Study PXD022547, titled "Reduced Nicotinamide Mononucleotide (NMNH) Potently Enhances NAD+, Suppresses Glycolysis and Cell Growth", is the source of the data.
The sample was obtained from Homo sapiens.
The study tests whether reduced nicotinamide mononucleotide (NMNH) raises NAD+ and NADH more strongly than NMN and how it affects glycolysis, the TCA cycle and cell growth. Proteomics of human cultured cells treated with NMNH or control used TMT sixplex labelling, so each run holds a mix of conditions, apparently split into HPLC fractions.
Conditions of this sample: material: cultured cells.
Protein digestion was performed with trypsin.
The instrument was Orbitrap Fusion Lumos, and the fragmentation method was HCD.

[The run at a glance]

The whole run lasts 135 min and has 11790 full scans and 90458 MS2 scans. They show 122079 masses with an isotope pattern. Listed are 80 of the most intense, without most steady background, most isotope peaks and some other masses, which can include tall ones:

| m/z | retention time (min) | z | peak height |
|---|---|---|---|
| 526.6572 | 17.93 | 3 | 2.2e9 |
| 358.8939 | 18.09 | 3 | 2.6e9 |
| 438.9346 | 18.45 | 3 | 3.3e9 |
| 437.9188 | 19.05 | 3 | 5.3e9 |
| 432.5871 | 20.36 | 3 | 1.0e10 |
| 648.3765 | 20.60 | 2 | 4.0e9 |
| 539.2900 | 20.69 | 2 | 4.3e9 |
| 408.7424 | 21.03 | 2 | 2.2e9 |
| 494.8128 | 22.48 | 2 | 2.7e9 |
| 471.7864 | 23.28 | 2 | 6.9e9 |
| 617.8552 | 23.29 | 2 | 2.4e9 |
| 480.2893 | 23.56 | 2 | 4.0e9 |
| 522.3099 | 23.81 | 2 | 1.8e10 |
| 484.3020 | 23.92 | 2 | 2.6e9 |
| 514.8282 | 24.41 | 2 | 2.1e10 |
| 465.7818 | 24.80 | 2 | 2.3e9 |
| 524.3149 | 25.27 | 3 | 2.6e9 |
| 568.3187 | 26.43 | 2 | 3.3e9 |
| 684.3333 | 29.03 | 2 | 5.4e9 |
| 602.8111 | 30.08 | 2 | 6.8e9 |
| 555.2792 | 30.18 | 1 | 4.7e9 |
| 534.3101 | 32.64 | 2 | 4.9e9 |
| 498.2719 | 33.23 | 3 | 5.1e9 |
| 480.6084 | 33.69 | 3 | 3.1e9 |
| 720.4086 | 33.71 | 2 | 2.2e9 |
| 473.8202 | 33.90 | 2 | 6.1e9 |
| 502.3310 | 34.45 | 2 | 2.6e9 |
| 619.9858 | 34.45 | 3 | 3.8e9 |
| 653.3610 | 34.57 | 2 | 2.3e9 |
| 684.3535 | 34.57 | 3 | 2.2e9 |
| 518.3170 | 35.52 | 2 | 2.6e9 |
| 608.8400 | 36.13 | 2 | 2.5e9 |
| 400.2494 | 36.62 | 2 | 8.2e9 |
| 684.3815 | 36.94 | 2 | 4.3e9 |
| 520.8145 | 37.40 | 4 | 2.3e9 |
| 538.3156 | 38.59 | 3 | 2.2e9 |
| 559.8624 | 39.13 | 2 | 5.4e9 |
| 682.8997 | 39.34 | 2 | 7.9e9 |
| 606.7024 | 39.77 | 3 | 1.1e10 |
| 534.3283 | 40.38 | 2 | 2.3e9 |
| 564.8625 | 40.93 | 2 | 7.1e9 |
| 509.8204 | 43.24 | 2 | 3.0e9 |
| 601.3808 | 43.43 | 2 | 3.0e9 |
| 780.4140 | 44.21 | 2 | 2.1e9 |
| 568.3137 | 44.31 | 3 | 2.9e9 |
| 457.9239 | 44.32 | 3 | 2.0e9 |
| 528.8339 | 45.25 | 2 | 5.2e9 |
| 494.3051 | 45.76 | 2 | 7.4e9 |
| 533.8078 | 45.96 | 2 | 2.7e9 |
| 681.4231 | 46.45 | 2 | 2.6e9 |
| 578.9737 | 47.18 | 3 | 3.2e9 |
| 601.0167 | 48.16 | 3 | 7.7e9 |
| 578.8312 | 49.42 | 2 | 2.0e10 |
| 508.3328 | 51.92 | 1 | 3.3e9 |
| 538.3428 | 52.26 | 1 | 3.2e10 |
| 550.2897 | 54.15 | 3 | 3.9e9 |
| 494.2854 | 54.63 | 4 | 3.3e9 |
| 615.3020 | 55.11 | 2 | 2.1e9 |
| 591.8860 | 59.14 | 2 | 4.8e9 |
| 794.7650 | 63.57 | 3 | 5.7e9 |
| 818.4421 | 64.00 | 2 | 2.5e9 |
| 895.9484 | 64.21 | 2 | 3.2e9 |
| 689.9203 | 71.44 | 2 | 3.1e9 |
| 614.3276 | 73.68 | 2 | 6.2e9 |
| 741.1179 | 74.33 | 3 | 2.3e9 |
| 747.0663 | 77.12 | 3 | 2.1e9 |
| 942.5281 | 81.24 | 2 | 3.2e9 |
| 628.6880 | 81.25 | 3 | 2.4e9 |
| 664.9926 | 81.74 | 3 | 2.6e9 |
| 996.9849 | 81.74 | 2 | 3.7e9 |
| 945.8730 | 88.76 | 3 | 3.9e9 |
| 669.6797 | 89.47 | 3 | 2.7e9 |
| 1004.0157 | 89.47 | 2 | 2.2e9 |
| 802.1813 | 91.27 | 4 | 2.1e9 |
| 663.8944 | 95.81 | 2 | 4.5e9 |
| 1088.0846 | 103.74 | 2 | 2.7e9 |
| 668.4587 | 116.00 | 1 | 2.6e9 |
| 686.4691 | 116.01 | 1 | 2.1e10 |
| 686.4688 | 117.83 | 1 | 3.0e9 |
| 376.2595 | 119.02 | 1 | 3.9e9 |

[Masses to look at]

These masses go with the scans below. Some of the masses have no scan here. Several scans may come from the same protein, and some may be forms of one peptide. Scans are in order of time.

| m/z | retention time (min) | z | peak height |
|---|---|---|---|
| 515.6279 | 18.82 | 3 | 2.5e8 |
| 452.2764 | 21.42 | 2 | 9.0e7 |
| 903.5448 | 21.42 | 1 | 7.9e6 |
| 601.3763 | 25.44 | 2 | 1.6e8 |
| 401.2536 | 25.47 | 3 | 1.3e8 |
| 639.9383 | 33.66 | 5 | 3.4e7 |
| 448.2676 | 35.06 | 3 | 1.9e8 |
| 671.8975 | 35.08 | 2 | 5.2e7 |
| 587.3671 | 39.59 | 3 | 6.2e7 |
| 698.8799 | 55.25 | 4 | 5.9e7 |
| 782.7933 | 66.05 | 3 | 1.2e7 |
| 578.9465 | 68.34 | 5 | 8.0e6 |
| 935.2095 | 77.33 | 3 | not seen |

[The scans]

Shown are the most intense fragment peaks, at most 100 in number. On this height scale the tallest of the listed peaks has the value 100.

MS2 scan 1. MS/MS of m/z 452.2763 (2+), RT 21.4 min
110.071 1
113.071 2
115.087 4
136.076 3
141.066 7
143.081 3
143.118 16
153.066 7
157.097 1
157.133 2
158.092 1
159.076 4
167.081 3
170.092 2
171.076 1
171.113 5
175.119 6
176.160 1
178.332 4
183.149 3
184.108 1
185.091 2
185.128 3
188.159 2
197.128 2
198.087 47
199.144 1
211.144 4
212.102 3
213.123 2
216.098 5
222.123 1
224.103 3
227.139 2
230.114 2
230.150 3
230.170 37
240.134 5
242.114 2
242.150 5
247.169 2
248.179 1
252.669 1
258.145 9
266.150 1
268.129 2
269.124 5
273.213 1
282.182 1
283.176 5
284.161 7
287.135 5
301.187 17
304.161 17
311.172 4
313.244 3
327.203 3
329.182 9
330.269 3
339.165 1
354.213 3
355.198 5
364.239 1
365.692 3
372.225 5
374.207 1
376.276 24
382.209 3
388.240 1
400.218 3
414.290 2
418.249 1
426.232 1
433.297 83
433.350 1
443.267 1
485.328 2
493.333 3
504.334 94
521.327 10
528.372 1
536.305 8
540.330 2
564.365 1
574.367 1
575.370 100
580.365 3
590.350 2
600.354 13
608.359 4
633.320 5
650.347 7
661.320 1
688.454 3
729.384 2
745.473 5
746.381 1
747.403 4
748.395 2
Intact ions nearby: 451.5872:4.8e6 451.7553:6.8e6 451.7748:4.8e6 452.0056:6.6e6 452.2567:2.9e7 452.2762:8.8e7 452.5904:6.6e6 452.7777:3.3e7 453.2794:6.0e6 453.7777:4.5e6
Peak labels: y1 +K[TMT6plex] at 376.276; y2 +G at 433.297; y3 +A at 504.334; y4 +A at 575.370; y5 +L at 688.454; y6 +G at 745.473; b2 +AS at 159.076; b3 +G at 216.098; b4 +L at 329.182; b5 +A at 400.218; b2-H2O at 141.066; b3-H2O at 198.087; b4-H2O at 311.172; b5-H2O at 382.209; a4 at 301.187; a5 at 372.225; precursor-H2O 2+ at 443.267; int(AA-CO) at 115.087; int(AA) at 143.081; int(GL-CO) at 143.118; int(LA-CO) at 157.133; int(GL) at 171.113; int(LA) at 185.128; int(SGL-H2O) at 240.134; int(GLA) at 242.150; int(SGL) at 258.145; tag ion at 230.170
First choice: ASGLAAGK[TMT6plex]
Posterior probability: 99%
Other possibilities: none in contention

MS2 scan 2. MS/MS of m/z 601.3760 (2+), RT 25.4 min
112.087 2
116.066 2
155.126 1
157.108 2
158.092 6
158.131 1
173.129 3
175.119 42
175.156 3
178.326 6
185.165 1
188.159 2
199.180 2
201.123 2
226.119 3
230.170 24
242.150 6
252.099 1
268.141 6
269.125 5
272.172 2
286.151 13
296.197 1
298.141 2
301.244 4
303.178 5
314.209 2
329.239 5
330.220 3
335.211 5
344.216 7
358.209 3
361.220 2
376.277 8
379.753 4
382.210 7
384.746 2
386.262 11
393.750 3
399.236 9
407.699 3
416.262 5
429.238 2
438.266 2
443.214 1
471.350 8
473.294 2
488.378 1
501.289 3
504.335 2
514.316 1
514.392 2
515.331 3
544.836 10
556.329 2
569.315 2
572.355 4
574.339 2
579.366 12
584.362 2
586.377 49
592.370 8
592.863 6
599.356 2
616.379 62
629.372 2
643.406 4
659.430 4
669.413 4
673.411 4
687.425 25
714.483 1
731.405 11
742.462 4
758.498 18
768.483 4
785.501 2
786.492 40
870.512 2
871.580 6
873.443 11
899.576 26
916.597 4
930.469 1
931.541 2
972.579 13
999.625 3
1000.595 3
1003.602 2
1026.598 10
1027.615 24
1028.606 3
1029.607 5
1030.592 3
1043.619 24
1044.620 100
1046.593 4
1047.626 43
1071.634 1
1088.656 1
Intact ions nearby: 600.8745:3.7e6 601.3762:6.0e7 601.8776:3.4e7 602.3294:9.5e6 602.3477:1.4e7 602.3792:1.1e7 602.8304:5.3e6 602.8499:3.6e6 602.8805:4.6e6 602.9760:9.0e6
Peak labels: y1 +R at 175.119; y2 +Q at 303.178; y3 +L at 416.262; y4 +V at 515.331; y5 +T at 616.379; y6 +D at 731.405; y7 +K[TMT6plex] at 1088.656; y7 2+ at 544.836; b2 +IK[TMT6plex] at 471.350; b3 +D at 586.377; b4 +T at 687.425; b4 2+ at 344.216; b5 +V at 786.492; b5 2+ at 393.750; b6 +L at 899.576; b7 2+ +Q at 514.316; y1-H2O at 157.108; y1-NH3 at 158.092; y2-NH3 at 286.151; y3-NH3 at 399.236; y5-NH3 at 599.356; y7-NH3 at 1071.634; b4-H2O at 669.413; b4-H2O 2+ at 335.211; b5-H2O at 768.483; b5-H2O 2+ at 384.746; a4 at 659.430; a5 at 758.498; a6 at 871.580; precursor-H2O 2+ at 592.370; precursor-NH3 2+ at 592.863; int(TV-CO) at 173.129; int(TV) at 201.123; int(LQ) at 242.150; int(TVL-H2O) at 296.197; int(TVL) at 314.209; int(DTVL) at 429.238; int(K[TMT6plex]D) at 473.294; int(K[TMT6plex]DT-H2O) at 556.329; int(K[TMT6plex]DT) at 574.339; int(K[TMT6plex]DTV) at 673.411; imm. R-NH3 at 112.087; tag ion at 230.170
First choice: IK[TMT6plex]DTVLQR
Posterior probability: 99%
Other possibilities: none in contention

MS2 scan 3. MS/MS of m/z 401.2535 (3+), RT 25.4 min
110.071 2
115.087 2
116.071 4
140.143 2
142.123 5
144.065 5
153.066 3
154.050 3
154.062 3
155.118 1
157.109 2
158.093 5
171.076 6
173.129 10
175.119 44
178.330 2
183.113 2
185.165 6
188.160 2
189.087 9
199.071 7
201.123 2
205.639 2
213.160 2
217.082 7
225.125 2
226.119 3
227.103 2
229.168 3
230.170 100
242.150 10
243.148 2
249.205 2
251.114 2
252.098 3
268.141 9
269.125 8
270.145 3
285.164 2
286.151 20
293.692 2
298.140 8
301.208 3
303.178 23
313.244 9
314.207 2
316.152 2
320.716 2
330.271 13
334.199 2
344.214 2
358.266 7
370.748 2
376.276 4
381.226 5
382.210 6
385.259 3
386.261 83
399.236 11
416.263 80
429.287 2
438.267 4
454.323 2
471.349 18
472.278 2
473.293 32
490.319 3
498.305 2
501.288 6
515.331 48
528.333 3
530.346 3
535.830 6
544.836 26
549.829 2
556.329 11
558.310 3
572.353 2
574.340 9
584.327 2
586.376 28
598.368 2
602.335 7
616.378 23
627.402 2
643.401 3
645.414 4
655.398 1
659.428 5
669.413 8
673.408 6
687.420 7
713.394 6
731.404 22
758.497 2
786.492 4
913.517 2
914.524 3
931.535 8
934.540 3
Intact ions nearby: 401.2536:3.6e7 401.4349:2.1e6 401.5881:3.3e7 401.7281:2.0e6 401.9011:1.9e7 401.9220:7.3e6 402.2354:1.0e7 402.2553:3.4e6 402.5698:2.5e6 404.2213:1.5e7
The same neutral mass as scan 2, at another charge and at about the same time. Recurring here: that scan's b5, y1, y2, y3, y4, y5, y6 and y7 2+.
Peak labels: y1 +R at 175.119; y2 +Q at 303.178; y3 +L at 416.263; y4 +V at 515.331; y5 +T at 616.378; y6 +D at 731.404; y7 2+ +K[TMT6plex] at 544.836; b2 +IK[TMT6plex] at 471.349; b3 +D at 586.376; b3 2+ at 293.692; b4 +T at 687.420; b4 2+ at 344.214; b5 +V at 786.492; y1-H2O at 157.109; y1-NH3 at 158.093; y2-NH3 at 286.151; y3-NH3 at 399.236; y4-NH3 at 498.305; y5-H2O at 598.368; y6-H2O at 713.394; y7-H2O 2+ at 535.830; b2-NH3 at 454.323; b4-H2O at 669.413; a4 at 659.428; a5 at 758.497; int(TV-CO) at 173.129; int(TV-H2O) at 183.113; int(VL-CO) at 185.165; int(DT-CO) at 189.087; int(DT-H2O) at 199.071; int(TV) at 201.123; int(VL) at 213.160; int(DT) at 217.082; int(LQ) at 242.150; int(DTV-H2O) at 298.140; int(TVL) at 314.207; int(DTV) at 316.152; int(K[TMT6plex]D) at 473.293; int(K[TMT6plex]DT-H2O) at 556.329; int(K[TMT6plex]DT) at 574.340; int(K[TMT6plex]DTV) at 673.408; tag ion at 230.170
First choice: IK[TMT6plex]DTVLQR
Posterior probability: 99%
Other possibilities: none in contention

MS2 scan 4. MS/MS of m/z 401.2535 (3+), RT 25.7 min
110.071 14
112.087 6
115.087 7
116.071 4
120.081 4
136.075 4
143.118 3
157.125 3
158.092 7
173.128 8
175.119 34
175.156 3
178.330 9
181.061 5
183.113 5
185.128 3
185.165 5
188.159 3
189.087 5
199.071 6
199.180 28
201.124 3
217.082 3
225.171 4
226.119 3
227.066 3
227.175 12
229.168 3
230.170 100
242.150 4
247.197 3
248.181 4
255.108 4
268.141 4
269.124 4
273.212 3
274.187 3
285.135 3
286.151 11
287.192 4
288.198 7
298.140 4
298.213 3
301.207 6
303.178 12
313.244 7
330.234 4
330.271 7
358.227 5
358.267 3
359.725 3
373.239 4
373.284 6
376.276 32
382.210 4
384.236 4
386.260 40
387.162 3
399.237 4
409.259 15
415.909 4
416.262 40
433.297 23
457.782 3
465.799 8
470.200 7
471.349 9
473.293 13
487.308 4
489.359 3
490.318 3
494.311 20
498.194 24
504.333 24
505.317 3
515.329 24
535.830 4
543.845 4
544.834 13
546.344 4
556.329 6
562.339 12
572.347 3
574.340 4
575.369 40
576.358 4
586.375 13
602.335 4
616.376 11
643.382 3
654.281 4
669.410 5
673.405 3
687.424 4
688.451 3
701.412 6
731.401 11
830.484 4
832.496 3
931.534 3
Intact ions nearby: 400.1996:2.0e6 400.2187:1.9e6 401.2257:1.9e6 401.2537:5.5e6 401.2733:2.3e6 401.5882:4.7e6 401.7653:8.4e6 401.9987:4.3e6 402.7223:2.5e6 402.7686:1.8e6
The same precursor as scan 3 and at about the same time. Shared peaks include that scan's b4, y1, y2, y3, y4, y5, y6 and y7 2+.
Peak labels: y1 +R at 175.119; y2 +Q at 303.178; y3 +L at 416.262; y4 +V at 515.329; y5 +T at 616.376; y6 +D at 731.401; y7 2+ +K[TMT6plex] at 544.834; b2 +IK[TMT6plex] at 471.349; b3 +D at 586.375; b4 +T at 687.424; y1-NH3 at 158.092; y2-NH3 at 286.151; y3-NH3 at 399.237; y7-H2O 2+ at 535.830; b2-H2O 2+ at 227.175; b4-H2O at 669.410; b7-H2O 2+ at 505.317; int(K[TMT6plex]DT-H2O) at 556.329; int(K[TMT6plex]DT) at 574.340; int(K[TMT6plex]DTV) at 673.405; imm. R-NH3 at 112.087; tag ion at 230.170
First choice: IK[TMT6plex]DTVLQR
Posterior probability: 99%
Other possibilities: none in contention

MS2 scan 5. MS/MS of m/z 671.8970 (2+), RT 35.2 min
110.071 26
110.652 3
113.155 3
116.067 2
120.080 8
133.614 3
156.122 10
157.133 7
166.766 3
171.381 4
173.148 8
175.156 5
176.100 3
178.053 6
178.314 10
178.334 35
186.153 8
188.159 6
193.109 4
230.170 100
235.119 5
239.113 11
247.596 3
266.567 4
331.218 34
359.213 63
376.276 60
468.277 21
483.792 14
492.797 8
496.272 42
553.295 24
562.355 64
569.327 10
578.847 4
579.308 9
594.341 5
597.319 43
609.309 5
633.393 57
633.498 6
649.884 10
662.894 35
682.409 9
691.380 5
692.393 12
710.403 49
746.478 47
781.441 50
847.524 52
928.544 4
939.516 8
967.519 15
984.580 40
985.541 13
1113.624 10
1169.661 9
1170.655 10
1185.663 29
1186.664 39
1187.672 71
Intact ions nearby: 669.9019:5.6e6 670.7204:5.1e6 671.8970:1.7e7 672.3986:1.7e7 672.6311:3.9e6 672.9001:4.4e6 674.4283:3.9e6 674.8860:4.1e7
Peak labels: y1 +K[TMT6plex] at 376.276; y2 +W at 562.355; y3 +A at 633.393; y4 +L at 746.478; y5 +T at 847.524; y6 +H at 984.580; y6 2+ at 492.797; b1 +[TMT6plex]-E at 359.213; b2 +H at 496.272; b3 +T at 597.319; b4 +L at 710.403; b5 +A at 781.441; b6 +W at 967.519; y6-H2O 2+ at 483.792; b3-H2O at 579.308; b4-H2O at 692.393; a1 at 331.218; a2 at 468.277; a3 at 569.327; a4 at 682.409; precursor-H2O 2+ at 662.894; int(HT) at 239.113; imm. H at 110.071; tag ion at 230.170
First choice: [TMT6plex]-EHTLAWK[TMT6plex]
Posterior probability: 99%
Other possibilities: none in contention

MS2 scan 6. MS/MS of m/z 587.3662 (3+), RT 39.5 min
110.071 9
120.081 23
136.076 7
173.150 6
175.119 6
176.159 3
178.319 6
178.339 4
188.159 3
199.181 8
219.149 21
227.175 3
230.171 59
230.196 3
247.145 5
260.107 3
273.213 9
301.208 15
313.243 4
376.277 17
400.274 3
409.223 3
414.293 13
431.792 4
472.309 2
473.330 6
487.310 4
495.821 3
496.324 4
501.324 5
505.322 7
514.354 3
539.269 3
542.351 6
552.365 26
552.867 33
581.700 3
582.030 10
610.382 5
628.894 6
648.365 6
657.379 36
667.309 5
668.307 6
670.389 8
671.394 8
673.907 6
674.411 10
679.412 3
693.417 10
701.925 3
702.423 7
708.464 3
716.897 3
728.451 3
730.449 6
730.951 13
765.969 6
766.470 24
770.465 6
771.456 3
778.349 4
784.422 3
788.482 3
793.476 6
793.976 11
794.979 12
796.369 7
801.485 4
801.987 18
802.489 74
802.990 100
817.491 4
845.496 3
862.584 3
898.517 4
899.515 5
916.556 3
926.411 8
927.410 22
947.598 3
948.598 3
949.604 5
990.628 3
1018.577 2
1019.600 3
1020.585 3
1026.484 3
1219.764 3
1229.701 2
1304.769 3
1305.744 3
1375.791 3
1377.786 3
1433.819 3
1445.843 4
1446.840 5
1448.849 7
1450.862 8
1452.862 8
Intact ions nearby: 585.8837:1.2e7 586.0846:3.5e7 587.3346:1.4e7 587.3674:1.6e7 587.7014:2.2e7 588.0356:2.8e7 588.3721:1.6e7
Peak labels: y1 +K[TMT6plex] at 376.277; y2 +E at 505.322; y3 +K[TMT6plex] at 862.584; y3 2+ at 431.792; y4 +Q at 990.628; y4 2+ at 495.821; y5 2+ +I at 552.365; y7 2+ +QD at 673.907; y8 2+ +L at 730.449; b1 +[TMT6plex]-A at 301.208; b2 +L at 414.293; b3 +Q at 542.351; b4 +D at 657.379; b5 +I at 770.465; b6 +Q at 898.517; y2-H2O at 487.310; a1 at 273.213; a3 at 514.354; precursor-NH3 3+ at 581.700; tag ion at 230.171; y5 2+ isotope at 552.867
First choice: [TMT6plex]-ALQDIQK[TMT6plex]EK[TMT6plex]
Posterior probability: 99%
Other possibilities: none in contention

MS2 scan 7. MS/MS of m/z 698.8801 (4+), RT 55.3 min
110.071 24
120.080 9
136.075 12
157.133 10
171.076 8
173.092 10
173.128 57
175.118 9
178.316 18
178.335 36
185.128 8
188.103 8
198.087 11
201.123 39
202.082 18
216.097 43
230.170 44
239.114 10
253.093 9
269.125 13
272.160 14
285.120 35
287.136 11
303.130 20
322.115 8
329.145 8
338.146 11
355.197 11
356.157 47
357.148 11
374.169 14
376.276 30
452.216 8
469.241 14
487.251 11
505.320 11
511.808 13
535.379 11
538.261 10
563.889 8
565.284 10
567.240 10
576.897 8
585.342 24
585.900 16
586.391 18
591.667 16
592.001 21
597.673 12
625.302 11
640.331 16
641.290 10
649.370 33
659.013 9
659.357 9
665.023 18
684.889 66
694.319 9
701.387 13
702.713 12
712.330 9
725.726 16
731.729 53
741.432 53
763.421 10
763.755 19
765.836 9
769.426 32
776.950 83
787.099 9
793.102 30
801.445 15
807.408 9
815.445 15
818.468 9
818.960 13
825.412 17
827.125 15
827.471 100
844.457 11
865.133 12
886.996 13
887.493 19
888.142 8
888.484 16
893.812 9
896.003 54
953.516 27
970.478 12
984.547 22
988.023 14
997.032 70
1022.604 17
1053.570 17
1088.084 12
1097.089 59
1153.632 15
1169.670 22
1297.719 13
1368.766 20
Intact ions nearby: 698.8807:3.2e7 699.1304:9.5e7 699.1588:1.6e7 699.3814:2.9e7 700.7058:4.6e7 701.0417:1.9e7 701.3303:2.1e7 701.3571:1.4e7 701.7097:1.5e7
Peak labels: y1 +K[TMT6plex] at 376.276; y2 +E at 505.320; y4 +C[Carbamidomethyl]K[TMT6plex] at 1022.604; y4 2+ at 511.808; y5 +F at 1169.670; y5 2+ at 585.342; y6 2+ +Q at 649.370; y7 +A at 1368.766; y7 2+ at 684.889; y8 2+ +L at 741.432; y9 2+ +A at 776.950; y10 2+ +T at 827.471; y11 2+ +H at 896.003; y11 3+ at 597.673; y12 2+ +D at 953.516; y13 2+ +S at 997.032; y13 3+ at 665.023; y14 2+ +I at 1053.570; y14 3+ at 702.713; y15 2+ +S at 1097.089; y15 3+ at 731.729; y16 2+ +I at 1153.632; y16 3+ at 769.426; y17 3+ +A at 793.102; y20 3+ +SNT at 893.812; b2 +IS at 201.123; b5 +NTA at 487.251; y10-H2O 2+ at 818.468; y10-NH3 2+ at 818.960; y11-H2O 2+ at 886.996; y13-H2O 2+ at 988.023; y15-H2O 2+ at 1088.084; b5-H2O at 469.241; a2 at 173.128; int(AI-CO) at 157.133; int(TA) at 173.092; int(AI) at 185.128; int(NT-CO) at 188.103; int(NT-H2O) at 198.087; int(SN) at 202.082; int(NT) at 216.097; int(HT) at 239.114; int(DH) at 253.093; int(NTA-H2O) at 269.125; int(AIS) at 272.160; int(SNT-H2O) at 285.120; int(NTA) at 287.136; int(SNT) at 303.130; int(SNTA) at 374.169; imm. H at 110.071; imm. F at 120.080; tag ion at 230.170; y11-H2O 2+ isotope at 887.493
First choice: ISNTAISISDHTALAQFC[Carbamidomethyl]K[TMT6plex]EK[TMT6plex]
Posterior probability: 99%
Other possibilities: none in contention

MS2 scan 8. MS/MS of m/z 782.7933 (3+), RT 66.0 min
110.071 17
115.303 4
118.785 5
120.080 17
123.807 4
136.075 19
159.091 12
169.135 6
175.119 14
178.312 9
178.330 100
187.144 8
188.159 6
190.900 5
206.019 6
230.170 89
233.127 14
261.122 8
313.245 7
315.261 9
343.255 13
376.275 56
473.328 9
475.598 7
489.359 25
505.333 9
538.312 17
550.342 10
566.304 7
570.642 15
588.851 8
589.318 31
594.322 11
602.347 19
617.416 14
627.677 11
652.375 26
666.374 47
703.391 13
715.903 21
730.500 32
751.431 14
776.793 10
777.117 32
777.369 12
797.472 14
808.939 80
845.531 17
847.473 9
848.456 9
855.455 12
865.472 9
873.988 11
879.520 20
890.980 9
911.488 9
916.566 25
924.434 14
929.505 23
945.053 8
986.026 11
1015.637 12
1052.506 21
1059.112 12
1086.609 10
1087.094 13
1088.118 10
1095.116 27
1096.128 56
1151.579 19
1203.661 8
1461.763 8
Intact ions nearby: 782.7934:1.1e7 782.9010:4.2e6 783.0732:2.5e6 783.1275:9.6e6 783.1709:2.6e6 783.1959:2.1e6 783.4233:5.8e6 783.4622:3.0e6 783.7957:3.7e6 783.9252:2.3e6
Peak labels: y1 +K[TMT6plex] at 376.275; y2 +L at 489.359; y3 +Q at 617.416; y4 +L at 730.500; y5 +D at 845.531; y6 +A at 916.566; y7 +V at 1015.637; y11 2+ at 879.520; b1 +[TMT6plex]-L at 343.255; b3 +MD at 589.318; b5 2+ +K[TMT6plex]E at 538.312; b6 +Q at 1203.661; b6 2+ at 602.347; b7 2+ +Q at 666.374; b8 2+ +V at 715.903; b9 2+ +A at 751.431; b10 2+ +D at 808.939; b11 2+ +L at 865.472; b12 2+ +Q at 929.505; a1 at 315.261; precursor-H2O 3+ at 776.793; precursor-NH3 3+ at 777.117; tag ion at 230.170
First choice: [TMT6plex]-LMDK[TMT6plex]EQQVADLQLK[TMT6plex]
Posterior probability: 99%
Other possibilities: none in contention

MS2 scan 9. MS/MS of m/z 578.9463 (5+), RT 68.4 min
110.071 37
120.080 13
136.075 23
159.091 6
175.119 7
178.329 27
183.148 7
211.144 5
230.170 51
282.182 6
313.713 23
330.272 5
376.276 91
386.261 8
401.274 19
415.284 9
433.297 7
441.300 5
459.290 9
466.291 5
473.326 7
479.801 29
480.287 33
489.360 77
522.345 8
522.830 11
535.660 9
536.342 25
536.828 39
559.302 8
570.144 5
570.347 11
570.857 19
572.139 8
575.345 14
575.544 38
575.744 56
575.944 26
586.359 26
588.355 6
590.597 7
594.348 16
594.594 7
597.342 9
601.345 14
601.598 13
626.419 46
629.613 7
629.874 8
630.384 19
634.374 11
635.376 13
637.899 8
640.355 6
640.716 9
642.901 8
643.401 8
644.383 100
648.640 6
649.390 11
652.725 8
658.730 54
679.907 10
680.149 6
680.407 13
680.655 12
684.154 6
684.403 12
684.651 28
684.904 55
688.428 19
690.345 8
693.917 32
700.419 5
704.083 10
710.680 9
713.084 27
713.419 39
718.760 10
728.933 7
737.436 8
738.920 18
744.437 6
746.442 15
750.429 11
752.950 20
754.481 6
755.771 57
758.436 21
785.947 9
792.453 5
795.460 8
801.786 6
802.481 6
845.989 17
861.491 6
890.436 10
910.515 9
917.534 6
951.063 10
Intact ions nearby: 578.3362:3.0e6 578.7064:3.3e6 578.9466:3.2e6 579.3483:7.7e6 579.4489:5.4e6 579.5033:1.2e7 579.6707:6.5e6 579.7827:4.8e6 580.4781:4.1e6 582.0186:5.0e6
Peak labels: y1 +K[TMT6plex] at 376.276; y2 +L at 489.360; y3 +H at 626.419; y3 2+ at 313.713; y4 +Q at 754.481; y5 +Y at 917.534; y6 2+ +K[TMT6plex] at 637.899; y7 2+ +T at 688.428; y7 3+ at 459.290; y8 2+ +E at 752.950; y9 2+ +V at 802.481; y11 2+ +SE at 910.515; b3 2+ +[TMT6plex]-LK[TMT6plex]E at 415.284; b4 2+ +E at 479.801; b5 2+ +L at 536.342; b7 2+ +SE at 644.383; b8 2+ +V at 693.917; b9 2+ +E at 758.436; b11 3+ +TK[TMT6plex] at 658.730; b12 3+ +Y at 713.084; b13 3+ +Q at 755.771; y8-NH3 2+ at 744.437; b6-H2O 2+ at 570.857; b7-H2O 2+ at 635.376; precursor-H2O 5+ at 575.345; precursor-NH3 5+ at 575.544; int(ETK[TMT6plex]-H2O) at 570.347; int(ETK[TMT6plex]) at 588.355; int(K[TMT6plex]YQ) at 649.390; imm. H at 110.071; imm. Y at 136.075; tag ion at 230.170; precursor-NH3 5+ isotope at 575.744; precursor-NH3 5+ 2nd isotope at 575.944; b12 3+ isotope at 713.419
First choice: [TMT6plex]-LK[TMT6plex]EELSEVETK[TMT6plex]YQHLK[TMT6plex]
Posterior probability: 99%
Other possibilities: none in contention

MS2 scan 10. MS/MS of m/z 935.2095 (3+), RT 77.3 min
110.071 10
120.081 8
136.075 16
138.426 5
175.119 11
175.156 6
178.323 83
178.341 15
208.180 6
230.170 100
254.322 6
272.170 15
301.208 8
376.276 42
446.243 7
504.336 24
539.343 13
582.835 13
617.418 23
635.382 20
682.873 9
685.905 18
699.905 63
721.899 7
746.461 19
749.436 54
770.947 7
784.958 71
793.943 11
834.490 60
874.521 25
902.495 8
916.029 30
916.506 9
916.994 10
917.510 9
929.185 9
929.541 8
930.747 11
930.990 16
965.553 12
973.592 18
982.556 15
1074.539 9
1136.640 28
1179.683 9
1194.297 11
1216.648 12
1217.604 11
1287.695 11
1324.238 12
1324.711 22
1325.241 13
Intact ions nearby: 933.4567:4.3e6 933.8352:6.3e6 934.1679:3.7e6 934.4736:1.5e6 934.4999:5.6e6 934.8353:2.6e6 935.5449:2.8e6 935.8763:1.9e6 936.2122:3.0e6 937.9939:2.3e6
Peak labels: y1 +K[TMT6plex] at 376.276; y2 +Q at 504.336; y3 +L at 617.418; y4 +E at 746.461; y5 +Q at 874.521; y6 +V at 973.592; y7 +Y at 1136.640; y17 2+ at 1179.683; b2 +[TMT6plex]-SE at 446.243; b8 2+ at 635.382; b9 2+ +E at 699.905; b10 2+ +V at 749.436; b11 2+ +A at 784.958; b12 2+ +V at 834.490; b13 2+ +Y at 916.029; b14 2+ +V at 965.553; precursor-NH3 3+ at 929.541; imm. Y at 136.075; tag ion at 230.170
First choice: [TMT6plex]-SELAK[TMT6plex]GPQEVAVYVQELQK[TMT6plex]
Posterior probability: 99%
Other possibilities: none in contention

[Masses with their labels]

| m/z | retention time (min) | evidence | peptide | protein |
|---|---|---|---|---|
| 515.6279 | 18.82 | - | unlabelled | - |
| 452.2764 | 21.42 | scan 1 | ASGLAAGK[TMT6plex] | GART |
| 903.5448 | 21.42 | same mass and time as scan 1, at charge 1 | ASGLAAGK[TMT6plex] | GART |
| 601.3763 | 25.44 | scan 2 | IK[TMT6plex]DTVLQR | GART |
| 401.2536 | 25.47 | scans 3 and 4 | IK[TMT6plex]DTVLQR | GART |
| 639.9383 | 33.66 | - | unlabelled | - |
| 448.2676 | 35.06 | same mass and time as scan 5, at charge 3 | [TMT6plex]-EHTLAWK[TMT6plex] | GART |
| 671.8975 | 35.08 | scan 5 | [TMT6plex]-EHTLAWK[TMT6plex] | GART |
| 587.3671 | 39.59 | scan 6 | [TMT6plex]-ALQDIQK[TMT6plex]EK[TMT6plex] | EEA1 |
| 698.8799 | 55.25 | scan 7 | ISNTAISISDHTALAQFC[Carbamidomethyl]K[TMT6plex]EK[TMT6plex] | GART |
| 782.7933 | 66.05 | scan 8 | [TMT6plex]-LMDK[TMT6plex]EQQVADLQLK[TMT6plex] | EEA1 |
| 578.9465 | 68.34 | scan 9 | [TMT6plex]-LK[TMT6plex]EELSEVETK[TMT6plex]YQHLK[TMT6plex] | EEA1 |
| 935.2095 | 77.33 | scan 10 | [TMT6plex]-SELAK[TMT6plex]GPQEVAVYVQELQK[TMT6plex] | EEA1 |

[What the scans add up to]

- Scans 1, 2, 3, 4, 5 and 7: 4 peptides of Trifunctional purine biosynthetic protein adenosine-3 (GART, P22102). These scans cover residues 14-20, 45-65, 149-156 and 250-257 of its 1010 residues.
- Scans 6, 8, 9 and 10: 4 peptides of Early endosome antigen 1 (EEA1, Q15075). These scans cover residues 274-292, 377-392, 448-461 and 1104-1112 of its 1411 residues.